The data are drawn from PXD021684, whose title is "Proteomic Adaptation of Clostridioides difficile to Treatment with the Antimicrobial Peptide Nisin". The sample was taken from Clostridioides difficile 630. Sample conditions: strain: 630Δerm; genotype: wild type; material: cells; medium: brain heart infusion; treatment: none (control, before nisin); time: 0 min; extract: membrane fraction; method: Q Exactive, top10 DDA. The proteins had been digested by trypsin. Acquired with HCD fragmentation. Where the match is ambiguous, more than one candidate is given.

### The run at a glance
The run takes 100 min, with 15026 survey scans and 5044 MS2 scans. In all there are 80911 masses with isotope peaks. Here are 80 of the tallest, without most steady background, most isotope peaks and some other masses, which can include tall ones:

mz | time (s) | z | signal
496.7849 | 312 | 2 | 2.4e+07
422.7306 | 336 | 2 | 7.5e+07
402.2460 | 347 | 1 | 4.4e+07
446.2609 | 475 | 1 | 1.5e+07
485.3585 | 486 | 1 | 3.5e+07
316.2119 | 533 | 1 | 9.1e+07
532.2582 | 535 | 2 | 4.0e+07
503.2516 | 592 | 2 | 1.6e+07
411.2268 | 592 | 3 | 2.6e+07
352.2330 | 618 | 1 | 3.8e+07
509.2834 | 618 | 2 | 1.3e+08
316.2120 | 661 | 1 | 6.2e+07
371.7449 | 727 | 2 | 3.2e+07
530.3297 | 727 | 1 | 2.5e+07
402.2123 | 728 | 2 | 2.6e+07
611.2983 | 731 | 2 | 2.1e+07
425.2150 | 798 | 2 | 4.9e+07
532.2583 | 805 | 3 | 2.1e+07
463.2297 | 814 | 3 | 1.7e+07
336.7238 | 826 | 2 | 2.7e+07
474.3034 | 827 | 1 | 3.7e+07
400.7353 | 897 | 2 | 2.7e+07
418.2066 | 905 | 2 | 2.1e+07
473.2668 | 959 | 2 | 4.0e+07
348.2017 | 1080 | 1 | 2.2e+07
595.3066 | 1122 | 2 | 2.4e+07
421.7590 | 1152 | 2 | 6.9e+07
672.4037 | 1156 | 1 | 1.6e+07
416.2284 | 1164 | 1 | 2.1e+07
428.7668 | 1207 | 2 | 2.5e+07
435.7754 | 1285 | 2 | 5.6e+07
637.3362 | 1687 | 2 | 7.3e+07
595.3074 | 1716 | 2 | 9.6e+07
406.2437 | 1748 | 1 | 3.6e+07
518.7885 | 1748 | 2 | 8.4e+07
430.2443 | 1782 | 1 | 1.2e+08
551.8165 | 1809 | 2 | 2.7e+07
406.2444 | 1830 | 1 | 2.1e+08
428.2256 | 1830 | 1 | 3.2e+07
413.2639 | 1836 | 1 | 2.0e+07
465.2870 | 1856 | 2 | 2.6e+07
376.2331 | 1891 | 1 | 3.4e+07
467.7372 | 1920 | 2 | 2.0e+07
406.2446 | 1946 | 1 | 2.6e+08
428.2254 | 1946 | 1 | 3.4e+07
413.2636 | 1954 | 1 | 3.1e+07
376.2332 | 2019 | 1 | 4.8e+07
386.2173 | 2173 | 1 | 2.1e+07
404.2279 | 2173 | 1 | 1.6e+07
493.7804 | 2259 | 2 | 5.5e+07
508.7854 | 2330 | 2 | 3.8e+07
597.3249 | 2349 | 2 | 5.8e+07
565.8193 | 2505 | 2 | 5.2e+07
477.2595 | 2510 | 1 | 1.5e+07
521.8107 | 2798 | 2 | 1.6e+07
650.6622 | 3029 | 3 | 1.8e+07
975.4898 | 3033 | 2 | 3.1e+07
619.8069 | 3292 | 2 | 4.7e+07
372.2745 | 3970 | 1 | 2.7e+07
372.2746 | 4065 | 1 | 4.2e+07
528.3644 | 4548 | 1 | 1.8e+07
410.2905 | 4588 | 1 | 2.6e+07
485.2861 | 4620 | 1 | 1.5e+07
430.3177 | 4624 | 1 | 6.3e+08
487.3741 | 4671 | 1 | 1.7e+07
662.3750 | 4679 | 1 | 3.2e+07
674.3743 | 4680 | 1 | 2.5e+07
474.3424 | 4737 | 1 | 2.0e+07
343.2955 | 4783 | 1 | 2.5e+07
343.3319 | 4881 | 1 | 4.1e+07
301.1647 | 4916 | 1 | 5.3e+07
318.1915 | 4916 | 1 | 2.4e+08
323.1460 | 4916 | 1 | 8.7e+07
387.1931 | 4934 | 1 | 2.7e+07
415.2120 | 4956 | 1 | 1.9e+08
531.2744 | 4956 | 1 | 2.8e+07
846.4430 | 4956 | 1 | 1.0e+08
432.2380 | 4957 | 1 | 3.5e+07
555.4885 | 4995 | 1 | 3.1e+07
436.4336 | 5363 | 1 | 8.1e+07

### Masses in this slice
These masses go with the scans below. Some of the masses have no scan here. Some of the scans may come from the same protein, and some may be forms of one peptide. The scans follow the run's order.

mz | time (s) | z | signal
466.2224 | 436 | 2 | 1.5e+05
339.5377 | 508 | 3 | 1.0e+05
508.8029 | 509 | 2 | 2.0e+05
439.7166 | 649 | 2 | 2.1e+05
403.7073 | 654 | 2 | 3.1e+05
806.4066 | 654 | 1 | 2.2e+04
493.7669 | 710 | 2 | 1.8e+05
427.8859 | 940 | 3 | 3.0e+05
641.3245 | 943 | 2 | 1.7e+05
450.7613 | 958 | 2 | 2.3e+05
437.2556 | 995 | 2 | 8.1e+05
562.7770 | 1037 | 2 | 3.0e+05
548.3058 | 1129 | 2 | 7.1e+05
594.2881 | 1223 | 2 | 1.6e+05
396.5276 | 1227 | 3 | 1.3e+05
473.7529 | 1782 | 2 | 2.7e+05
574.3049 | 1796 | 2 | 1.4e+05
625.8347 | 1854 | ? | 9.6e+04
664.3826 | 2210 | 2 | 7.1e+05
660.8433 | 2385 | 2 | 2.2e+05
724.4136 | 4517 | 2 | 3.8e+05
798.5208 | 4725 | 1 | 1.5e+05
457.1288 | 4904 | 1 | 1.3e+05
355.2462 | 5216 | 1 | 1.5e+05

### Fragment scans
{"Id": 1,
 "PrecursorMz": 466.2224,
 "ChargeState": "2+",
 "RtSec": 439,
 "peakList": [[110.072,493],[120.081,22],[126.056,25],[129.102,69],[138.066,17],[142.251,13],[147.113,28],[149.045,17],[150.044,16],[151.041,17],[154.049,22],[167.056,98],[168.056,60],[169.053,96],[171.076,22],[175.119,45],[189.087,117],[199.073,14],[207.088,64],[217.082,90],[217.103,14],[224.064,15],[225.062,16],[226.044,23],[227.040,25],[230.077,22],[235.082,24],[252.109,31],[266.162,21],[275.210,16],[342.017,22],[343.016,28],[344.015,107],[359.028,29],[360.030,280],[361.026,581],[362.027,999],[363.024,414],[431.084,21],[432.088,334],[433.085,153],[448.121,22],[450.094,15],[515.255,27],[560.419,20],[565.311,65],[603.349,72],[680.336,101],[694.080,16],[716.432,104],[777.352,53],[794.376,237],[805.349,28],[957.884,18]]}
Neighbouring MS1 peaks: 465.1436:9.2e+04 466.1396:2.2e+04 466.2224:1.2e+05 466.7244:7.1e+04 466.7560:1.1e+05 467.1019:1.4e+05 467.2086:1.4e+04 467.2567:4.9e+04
Match: HNDTAFAR
Confidence: 95%
Other contenders: none in contention
Source protein: Transcriptional regulator, LytR family (CD630_27660, Q183K3)
Identified fragments: 175.119 = y1 | 565.311 = y5 | 680.336 = y6 | 794.376 = y7 | 252.109 = b2 | 777.352 = y7-NH3 | 235.082 = b2-NH3 | 110.072 = Imm-H | 120.081 = Imm-F

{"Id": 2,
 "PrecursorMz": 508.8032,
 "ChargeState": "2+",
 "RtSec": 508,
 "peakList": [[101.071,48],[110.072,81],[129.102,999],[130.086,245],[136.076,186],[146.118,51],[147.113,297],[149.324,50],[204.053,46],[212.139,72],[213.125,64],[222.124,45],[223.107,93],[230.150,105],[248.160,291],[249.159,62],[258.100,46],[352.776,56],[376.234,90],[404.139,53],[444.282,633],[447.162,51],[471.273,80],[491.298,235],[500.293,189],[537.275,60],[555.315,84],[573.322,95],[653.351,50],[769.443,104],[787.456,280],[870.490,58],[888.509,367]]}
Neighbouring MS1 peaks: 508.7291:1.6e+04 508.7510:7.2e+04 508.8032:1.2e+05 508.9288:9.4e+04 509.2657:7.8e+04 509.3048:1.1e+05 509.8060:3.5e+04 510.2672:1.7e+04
Match: KTETLPVTK
Confidence: 99%
Other contenders: none in contention
Source protein: Transcriptional regulator, LytR family (CD630_27660, Q183K3)
Identified fragments: 147.113 = y1 | 248.160 = y2 | 444.282 = y4 | 787.456 = y7 | 888.509 = y8 | 230.150 = b2 | 573.322 = b5 | 769.443 = b7 | 870.490 = b8 | 129.102 = y1-H2O | 130.086 = y1-NH3 | 212.139 = b2-H2O | 213.125 = b2-NH3 | 555.315 = b5-H2O | 653.351 = b6-NH3 | 500.293 = parent-NH3++

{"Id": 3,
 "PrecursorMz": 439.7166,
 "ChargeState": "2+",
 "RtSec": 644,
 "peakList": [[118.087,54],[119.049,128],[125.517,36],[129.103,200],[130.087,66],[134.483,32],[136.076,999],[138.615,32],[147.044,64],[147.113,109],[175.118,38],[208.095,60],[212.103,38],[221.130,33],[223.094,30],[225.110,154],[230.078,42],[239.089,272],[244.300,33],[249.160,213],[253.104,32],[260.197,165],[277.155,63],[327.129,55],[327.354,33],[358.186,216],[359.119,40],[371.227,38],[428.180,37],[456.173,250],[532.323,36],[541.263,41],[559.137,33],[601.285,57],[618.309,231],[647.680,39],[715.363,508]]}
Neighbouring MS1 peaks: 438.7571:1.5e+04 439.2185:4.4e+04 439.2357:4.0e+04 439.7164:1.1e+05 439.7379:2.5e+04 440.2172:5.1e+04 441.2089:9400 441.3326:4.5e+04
Match: YPNDEIK
Confidence: 75%
Other contenders: none in contention
Source protein: ABC-type transport system,cystine/aminoacid-family extracellular solute-binding protein (CD630_21770, Q185W5), if the peptide is right
Identified fragments: 147.113 = y1 | 260.197 = y2 | 618.309 = y5 | 715.363 = y6 | 358.186 = y6++ | 129.103 = y1-H2O | 130.087 = y1-NH3 | 371.227 = y3-H2O | 601.285 = y5-NH3 | 212.103 = int PN | 230.078 = int ND | 327.129 = int PND | 359.119 = int NDE | 456.173 = int PNDE | 136.076 = Imm-Y

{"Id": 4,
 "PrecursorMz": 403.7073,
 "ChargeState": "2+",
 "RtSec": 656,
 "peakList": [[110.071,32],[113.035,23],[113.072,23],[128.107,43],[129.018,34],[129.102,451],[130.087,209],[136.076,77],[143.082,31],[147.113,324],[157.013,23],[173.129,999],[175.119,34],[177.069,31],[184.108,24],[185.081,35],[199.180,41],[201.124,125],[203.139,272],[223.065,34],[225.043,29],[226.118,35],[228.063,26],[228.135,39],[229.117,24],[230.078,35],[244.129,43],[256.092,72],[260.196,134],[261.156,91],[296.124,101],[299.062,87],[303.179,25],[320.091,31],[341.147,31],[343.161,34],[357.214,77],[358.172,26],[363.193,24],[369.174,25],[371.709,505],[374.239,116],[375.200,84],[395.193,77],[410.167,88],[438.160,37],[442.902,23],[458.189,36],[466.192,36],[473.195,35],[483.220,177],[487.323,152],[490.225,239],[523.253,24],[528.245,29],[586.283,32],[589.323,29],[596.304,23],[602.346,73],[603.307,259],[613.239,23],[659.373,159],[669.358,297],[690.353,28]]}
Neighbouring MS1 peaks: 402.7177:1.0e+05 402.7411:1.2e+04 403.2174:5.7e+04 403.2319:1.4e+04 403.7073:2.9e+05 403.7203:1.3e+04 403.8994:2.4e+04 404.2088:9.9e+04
Match: M[Oxidation]GDLNIK
Confidence: 99%
Other contenders: none in contention
Source protein: Transcriptional regulator, LytR family (CD630_27660, Q183K3)
Identified fragments: 147.113 = y1 | 260.196 = y2 | 374.239 = y3 | 487.323 = y4 | 602.346 = y5 | 659.373 = y6 | 320.091 = b3 | 129.102 = y1-H2O | 130.087 = y1-NH3 | 357.214 = y3-NH3 | 256.092 = b3-CH4SO | 369.174 = b4-CH4SO | 483.220 = b5-CH4SO | 596.304 = b6-CH4SO | 177.069 = a2 | 371.709 = parent-CH4SO++ | 395.193 = parent-NH3++ | 343.161 = int DLN

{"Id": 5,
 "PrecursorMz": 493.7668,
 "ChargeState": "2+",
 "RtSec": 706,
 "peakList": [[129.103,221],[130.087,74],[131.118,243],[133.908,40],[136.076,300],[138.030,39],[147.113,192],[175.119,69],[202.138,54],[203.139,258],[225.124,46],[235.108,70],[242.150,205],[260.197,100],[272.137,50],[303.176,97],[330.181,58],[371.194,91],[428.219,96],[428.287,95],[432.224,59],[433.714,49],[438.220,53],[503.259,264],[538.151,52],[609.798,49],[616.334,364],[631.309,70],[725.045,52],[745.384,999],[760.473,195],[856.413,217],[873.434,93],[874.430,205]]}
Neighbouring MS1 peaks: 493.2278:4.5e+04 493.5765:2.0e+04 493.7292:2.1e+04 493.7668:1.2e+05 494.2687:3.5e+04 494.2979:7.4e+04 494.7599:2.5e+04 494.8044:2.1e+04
Match: IQELAEGAR
Confidence: 99%
Other contenders: none in contention
Source protein: Large ribosomal subunit protein uL18 (rplR, Q18CH4)
Identified fragments: 175.119 = y1 | 303.176 = y3 | 432.224 = y4 | 503.259 = y5 | 616.334 = y6 | 745.384 = y7 | 873.434 = y8 | 242.150 = b2 | 371.194 = b3 | 856.413 = y8-NH3 | 428.219 = y8-H2O++ | 225.124 = b2-NH3

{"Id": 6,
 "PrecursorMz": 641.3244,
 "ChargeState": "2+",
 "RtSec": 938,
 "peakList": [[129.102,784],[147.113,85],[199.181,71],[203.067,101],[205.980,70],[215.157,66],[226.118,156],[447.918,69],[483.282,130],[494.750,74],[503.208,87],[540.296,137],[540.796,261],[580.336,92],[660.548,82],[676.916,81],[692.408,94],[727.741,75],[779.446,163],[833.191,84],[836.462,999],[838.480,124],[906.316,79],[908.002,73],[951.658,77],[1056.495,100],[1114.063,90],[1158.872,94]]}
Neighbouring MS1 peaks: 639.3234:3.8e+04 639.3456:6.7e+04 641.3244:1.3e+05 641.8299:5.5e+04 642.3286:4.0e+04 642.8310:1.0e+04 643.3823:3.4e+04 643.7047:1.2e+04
Match: SDDKGSIQYIR
Confidence: 90%
Other contenders: none in contention
Source protein: Transcriptional regulator, LytR family (CD630_27660, Q183K3)
Identified fragments: 692.408 = y5 | 779.446 = y6 | 836.462 = y7 | 540.296 = y9++ | 203.067 = b2 | 503.208 = b5

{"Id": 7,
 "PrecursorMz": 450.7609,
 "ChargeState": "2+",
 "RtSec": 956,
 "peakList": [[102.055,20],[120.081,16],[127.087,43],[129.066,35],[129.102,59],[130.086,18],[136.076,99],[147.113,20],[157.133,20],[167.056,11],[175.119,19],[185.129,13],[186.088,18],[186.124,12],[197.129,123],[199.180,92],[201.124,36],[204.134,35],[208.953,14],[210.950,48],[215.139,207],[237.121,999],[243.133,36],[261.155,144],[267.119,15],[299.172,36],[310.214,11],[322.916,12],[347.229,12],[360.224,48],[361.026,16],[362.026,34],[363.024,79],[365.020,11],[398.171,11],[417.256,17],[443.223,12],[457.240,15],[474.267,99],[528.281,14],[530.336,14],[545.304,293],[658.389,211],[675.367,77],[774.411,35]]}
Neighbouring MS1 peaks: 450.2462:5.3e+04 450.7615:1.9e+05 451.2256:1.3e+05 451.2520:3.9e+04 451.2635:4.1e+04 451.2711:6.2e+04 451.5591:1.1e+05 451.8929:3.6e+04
Match: EIIANVGGK
Confidence: 99%
Other contenders: none in contention
Source protein: PTS system, beta-glucoside-specific IIABC component, bglF2 (bglF2, Q184T4)
Identified fragments: 147.113 = y1 | 204.134 = y2 | 261.155 = y3 | 360.224 = y4 | 474.267 = y5 | 545.304 = y6 | 658.389 = y7 | 243.133 = b2 | 129.102 = y1-H2O | 130.086 = y1-NH3 | 186.124 = y2-H2O | 457.240 = y5-NH3 | 528.281 = y6-NH3 | 102.055 = a1 | 215.139 = a2 | 299.172 = int IAN

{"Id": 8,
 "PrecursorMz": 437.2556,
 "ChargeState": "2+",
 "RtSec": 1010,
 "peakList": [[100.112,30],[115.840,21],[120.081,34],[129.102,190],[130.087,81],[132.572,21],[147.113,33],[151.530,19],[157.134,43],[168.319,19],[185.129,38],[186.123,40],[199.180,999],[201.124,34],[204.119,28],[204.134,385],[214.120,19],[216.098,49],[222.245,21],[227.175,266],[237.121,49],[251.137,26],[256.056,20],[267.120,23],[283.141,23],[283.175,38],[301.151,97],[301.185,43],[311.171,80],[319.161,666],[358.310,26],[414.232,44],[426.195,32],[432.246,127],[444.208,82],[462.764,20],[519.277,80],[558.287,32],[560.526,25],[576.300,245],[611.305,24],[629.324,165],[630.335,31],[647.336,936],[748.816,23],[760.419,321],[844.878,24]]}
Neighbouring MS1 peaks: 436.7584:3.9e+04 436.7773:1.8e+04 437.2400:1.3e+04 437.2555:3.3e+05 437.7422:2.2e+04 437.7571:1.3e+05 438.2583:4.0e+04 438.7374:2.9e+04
Match: IIQVADSK
Confidence: 60%
Other contenders: ILEENKK [5%]
The fragments do not clearly separate these candidates.
Source protein: Peptidase M20 domain-containing protein 2 (CD630_24210, Q182A5), if the peptide is right
Identified fragments (first sequence): 147.113 = y1 | 519.277 = y5 | 647.336 = y6 | 760.419 = y7 | 227.175 = b2 | 129.102 = y1-H2O | 130.087 = y1-NH3 | 251.137 = y5-H2O++ | 629.324 = y6-H2O | 199.180 = a2

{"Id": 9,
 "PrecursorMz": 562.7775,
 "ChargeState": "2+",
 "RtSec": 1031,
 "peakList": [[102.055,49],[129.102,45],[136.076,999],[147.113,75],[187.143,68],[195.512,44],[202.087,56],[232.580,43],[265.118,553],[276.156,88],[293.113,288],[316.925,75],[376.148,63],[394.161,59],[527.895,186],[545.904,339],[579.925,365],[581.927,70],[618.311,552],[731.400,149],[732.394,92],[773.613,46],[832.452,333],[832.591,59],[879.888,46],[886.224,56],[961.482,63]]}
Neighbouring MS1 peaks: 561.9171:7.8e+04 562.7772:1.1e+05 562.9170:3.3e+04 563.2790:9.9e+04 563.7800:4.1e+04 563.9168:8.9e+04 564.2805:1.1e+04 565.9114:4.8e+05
Match: YETLGGEVEK
Confidence: 99%
Other contenders: none in contention
Source protein: Tellurite associated resistance protein (CD630_16390, Q186J3)
Identified fragments: 147.113 = y1 | 276.156 = y2 | 618.311 = y6 | 731.400 = y7 | 832.452 = y8 | 961.482 = y9 | 293.113 = b2 | 394.161 = b3 | 129.102 = y1-H2O | 376.148 = b3-H2O | 265.118 = a2 | 102.055 = Imm-E | 136.076 = Imm-Y

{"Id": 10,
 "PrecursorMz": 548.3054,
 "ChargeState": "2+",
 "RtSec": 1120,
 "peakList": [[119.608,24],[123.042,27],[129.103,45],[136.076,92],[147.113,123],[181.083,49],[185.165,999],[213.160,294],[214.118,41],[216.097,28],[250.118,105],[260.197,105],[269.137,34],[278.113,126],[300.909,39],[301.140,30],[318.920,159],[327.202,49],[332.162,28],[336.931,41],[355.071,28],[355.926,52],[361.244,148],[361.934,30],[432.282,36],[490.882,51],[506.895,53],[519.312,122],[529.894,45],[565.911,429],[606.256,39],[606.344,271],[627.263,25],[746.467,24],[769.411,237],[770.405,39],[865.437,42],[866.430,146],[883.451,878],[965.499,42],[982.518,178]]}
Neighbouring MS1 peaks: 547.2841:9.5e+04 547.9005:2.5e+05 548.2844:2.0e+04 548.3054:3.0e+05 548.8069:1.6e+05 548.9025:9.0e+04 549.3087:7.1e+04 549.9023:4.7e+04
Match: IVNYSSATLK
Confidence: 99%
Other contenders: none in contention
Source protein: ABC-type transport system,cystine/aminoacid-family extracellular solute-binding protein (CD630_21770, Q185W5)
Identified fragments: 147.113 = y1 | 260.197 = y2 | 361.244 = y3 | 432.282 = y4 | 519.312 = y5 | 606.344 = y6 | 769.411 = y7 | 883.451 = y8 | 982.518 = y9 | 213.160 = b2 | 327.202 = b3 | 129.103 = y1-H2O | 865.437 = y8-H2O | 866.430 = y8-NH3 | 965.499 = y9-NH3 | 185.165 = a2 | 214.118 = int VN | 250.118 = int NY-CO | 278.113 = int NY | 136.076 = Imm-Y

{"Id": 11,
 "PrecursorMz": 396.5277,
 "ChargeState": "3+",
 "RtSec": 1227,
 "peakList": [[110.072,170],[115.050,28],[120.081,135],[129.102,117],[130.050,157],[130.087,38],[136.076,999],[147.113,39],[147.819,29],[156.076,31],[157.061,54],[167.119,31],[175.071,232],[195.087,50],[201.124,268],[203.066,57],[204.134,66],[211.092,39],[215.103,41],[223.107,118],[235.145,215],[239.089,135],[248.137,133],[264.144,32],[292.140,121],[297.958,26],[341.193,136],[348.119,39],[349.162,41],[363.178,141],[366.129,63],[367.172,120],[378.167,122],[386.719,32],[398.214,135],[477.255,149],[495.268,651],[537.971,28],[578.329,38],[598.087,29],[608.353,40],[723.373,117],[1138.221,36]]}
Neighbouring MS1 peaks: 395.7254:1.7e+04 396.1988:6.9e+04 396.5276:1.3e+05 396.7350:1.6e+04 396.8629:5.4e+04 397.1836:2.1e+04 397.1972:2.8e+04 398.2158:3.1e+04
Match: DSYVDIPGHGK
Confidence: 99%
Other contenders: none in contention
Source protein: Transcriptional regulator, LytR family (CD630_27660, Q183K3)
Identified fragments: 147.113 = y1 | 204.134 = y2 | 341.193 = y3 | 398.214 = y4 | 495.268 = y5 | 248.137 = y5++ | 608.353 = y6 | 723.373 = y7 | 203.066 = b2 | 366.129 = b3 | 129.102 = y1-H2O | 130.087 = y1-NH3 | 348.119 = b3-H2O | 175.071 = a2 | 195.087 = int GH | 215.103 = int VD | 292.140 = int PGH | 349.162 = int PGHG | 378.167 = int YVD | 110.072 = Imm-H | 136.076 = Imm-Y

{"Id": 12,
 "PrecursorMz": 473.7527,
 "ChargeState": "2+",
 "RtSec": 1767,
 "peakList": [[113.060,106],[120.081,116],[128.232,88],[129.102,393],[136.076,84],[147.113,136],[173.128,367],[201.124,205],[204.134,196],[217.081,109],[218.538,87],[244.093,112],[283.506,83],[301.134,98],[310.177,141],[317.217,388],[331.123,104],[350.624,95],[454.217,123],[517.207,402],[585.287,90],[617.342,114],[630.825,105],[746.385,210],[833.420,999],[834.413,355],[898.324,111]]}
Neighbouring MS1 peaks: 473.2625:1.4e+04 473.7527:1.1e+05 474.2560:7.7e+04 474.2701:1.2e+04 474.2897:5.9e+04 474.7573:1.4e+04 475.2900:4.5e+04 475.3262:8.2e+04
Match: ISENWLGK
Confidence: 99%
Other contenders: none in contention
Source protein: ABC-type transport system,cystine/aminoacid-family extracellular solute-binding protein (CD630_21770, Q185W5)
Identified fragments: 147.113 = y1 | 204.134 = y2 | 317.217 = y3 | 617.342 = y5 | 746.385 = y6 | 833.420 = y7 | 201.124 = b2 | 129.102 = y1-H2O | 173.128 = a2 | 217.081 = int SE | 244.093 = int EN | 331.123 = int SEN | 517.207 = int SENW

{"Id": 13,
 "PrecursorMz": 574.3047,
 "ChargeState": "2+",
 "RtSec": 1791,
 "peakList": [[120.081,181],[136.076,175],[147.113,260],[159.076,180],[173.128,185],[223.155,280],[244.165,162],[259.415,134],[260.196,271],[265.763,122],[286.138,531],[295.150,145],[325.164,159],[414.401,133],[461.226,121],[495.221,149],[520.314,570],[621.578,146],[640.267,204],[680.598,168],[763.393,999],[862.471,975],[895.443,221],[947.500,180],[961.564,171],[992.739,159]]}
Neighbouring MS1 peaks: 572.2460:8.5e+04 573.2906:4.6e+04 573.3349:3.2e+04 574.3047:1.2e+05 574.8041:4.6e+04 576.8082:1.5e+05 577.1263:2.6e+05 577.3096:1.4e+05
Match: ADVVENPYLK
Confidence: 98%
Other contenders: none in contention
Source protein: 6-phospho-beta-glucosidase, bglA7 (bglA7, Q184X3)
Identified fragments: 147.113 = y1 | 260.196 = y2 | 520.314 = y4 | 763.393 = y6 | 862.471 = y7 | 286.138 = b3 | 159.076 = a2 | 136.076 = Imm-Y

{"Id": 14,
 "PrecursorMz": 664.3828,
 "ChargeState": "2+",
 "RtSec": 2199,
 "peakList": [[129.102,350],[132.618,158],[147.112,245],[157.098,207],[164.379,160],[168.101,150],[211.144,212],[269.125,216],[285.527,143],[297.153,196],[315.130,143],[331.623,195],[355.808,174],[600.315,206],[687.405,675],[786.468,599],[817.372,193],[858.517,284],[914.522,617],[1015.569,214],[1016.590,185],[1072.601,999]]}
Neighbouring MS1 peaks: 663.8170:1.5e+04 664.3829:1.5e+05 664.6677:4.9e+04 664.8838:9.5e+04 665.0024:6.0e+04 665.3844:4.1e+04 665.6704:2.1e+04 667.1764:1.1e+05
Match: VGVGTGAVANEILK
Confidence: 99%
Other contenders: none in contention
Source protein: ABC-type transport system,cystine/aminoacid-family extracellular solute-binding protein (CD630_21770, Q185W5)
Identified fragments: 147.112 = y1 | 687.405 = y6 | 786.468 = y7 | 914.522 = y9 | 1015.569 = y10 | 1072.601 = y11 | 157.098 = b2 | 129.102 = a2 | 315.130 = int ANE

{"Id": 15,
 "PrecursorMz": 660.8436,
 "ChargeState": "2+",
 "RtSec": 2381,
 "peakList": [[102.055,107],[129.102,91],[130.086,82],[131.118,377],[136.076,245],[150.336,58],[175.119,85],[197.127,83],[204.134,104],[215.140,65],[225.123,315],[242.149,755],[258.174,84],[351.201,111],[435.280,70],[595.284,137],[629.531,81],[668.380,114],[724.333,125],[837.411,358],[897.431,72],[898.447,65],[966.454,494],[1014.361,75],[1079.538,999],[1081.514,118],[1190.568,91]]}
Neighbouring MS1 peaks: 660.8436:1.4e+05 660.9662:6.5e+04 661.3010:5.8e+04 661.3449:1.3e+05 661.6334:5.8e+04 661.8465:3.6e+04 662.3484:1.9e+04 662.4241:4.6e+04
Match: IQIELEQYER
Confidence: 99%
Other contenders: none in contention
Source protein: Tellurite associated resistance protein (CD630_16390, Q186J3)
Identified fragments: 175.119 = y1 | 595.284 = y4 | 724.333 = y5 | 837.411 = y6 | 966.454 = y7 | 1079.538 = y8 | 242.149 = b2 | 1190.568 = y9-NH3 | 225.123 = b2-NH3 | 102.055 = Imm-E | 136.076 = Imm-Y

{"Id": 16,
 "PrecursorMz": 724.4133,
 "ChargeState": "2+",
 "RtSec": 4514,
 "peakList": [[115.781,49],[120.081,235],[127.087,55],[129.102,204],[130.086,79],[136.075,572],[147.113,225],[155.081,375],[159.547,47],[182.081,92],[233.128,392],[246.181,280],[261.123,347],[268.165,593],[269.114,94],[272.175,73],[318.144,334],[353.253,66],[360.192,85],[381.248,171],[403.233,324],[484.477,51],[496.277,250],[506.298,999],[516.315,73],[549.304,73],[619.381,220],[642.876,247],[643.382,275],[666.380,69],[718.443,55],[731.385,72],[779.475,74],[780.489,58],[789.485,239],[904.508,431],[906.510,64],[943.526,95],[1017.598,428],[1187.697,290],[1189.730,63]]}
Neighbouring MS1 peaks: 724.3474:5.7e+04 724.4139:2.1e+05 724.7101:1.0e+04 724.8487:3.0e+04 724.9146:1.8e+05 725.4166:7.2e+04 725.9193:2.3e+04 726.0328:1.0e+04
Match: YPGLLDAVLPYVK
Confidence: 99%
Other contenders: none in contention
Source protein: Transcriptional regulator, LytR family (CD630_27660, Q183K3)
Identified fragments: 147.113 = y1 | 246.181 = y2 | 506.298 = y4 | 619.381 = y5 | 718.443 = y6 | 789.485 = y7 | 904.508 = y8 | 1017.598 = y9 | 1187.697 = y11 | 642.876 = y12++ | 261.123 = b2 | 318.144 = b3 | 129.102 = y1-H2O | 130.086 = y1-NH3 | 233.128 = a2 | 127.087 = int PG-CO | 155.081 = int PG | 268.165 = int PGL | 360.192 = int PYV | 381.248 = int PGLL | 496.277 = int PGLLD | 136.075 = Imm-Y | 643.382 = y12++ M+1

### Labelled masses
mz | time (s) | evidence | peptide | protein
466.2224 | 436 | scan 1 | HNDTAFAR | Transcriptional regulator, LytR family (Q183K3)
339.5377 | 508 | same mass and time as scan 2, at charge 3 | KTETLPVTK | Transcriptional regulator, LytR family (Q183K3)
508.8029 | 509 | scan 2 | KTETLPVTK | Transcriptional regulator, LytR family (Q183K3)
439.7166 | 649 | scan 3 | YPNDEIK (uncertain) | ABC-type transport system,cystine/aminoacid-family extracellular solute-binding protein (Q185W5), if the peptide is right
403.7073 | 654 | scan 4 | M[Oxidation]GDLNIK | Transcriptional regulator, LytR family (Q183K3)
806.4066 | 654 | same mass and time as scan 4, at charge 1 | M[Oxidation]GDLNIK | Transcriptional regulator, LytR family (Q183K3)
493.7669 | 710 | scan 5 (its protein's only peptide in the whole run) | IQELAEGAR | rplR (rests on one peptide)
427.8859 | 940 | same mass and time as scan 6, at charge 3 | SDDKGSIQYIR | Transcriptional regulator, LytR family (Q183K3)
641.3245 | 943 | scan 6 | SDDKGSIQYIR | Transcriptional regulator, LytR family (Q183K3)
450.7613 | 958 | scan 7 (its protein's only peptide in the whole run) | EIIANVGGK | bglF2 (rests on one peptide)
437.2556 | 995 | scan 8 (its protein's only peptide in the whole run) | IIQVADSK (uncertain) | Peptidase M20 domain-containing protein 2 (Q182A5), if the peptide is right (rests on one peptide)
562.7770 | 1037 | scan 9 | YETLGGEVEK | Tellurite associated resistance protein (Q186J3)
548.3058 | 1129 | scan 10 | IVNYSSATLK | ABC-type transport system,cystine/aminoacid-family extracellular solute-binding protein (Q185W5)
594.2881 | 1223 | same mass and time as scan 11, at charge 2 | DSYVDIPGHGK | Transcriptional regulator, LytR family (Q183K3)
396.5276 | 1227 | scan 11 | DSYVDIPGHGK | Transcriptional regulator, LytR family (Q183K3)
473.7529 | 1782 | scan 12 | ISENWLGK | ABC-type transport system,cystine/aminoacid-family extracellular solute-binding protein (Q185W5)
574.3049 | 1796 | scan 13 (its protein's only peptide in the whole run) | ADVVENPYLK | bglA7 (rests on one peptide)
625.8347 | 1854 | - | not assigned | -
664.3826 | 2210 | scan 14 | VGVGTGAVANEILK | ABC-type transport system,cystine/aminoacid-family extracellular solute-binding protein (Q185W5)
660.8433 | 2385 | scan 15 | IQIELEQYER | Tellurite associated resistance protein (Q186J3)
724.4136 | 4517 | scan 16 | YPGLLDAVLPYVK | Transcriptional regulator, LytR family (Q183K3)
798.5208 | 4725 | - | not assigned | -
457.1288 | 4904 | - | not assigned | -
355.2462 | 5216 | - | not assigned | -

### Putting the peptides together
- Scans 1, 2, 4, 6, 11 and 16: 6 peptides of Transcriptional regulator, LytR family (CD630_27660, Q183K3). These scans cover residues 96-106, 179-189, 209-216, 230-251 and 269-275 of its 321 residues.
- Scans 9 and 15: 2 peptides of Tellurite associated resistance protein (CD630_16390, Q186J3). These scans cover residues 140-159 of its 378 residues.
- Scans 10, 12 and 14: 3 peptides of ABC-type transport system,cystine/aminoacid-family extracellular solute-binding protein (CD630_21770, Q185W5). These scans cover residues 142-155, 165-174 and 251-258 of its 267 residues. Scan 3 may belong here too.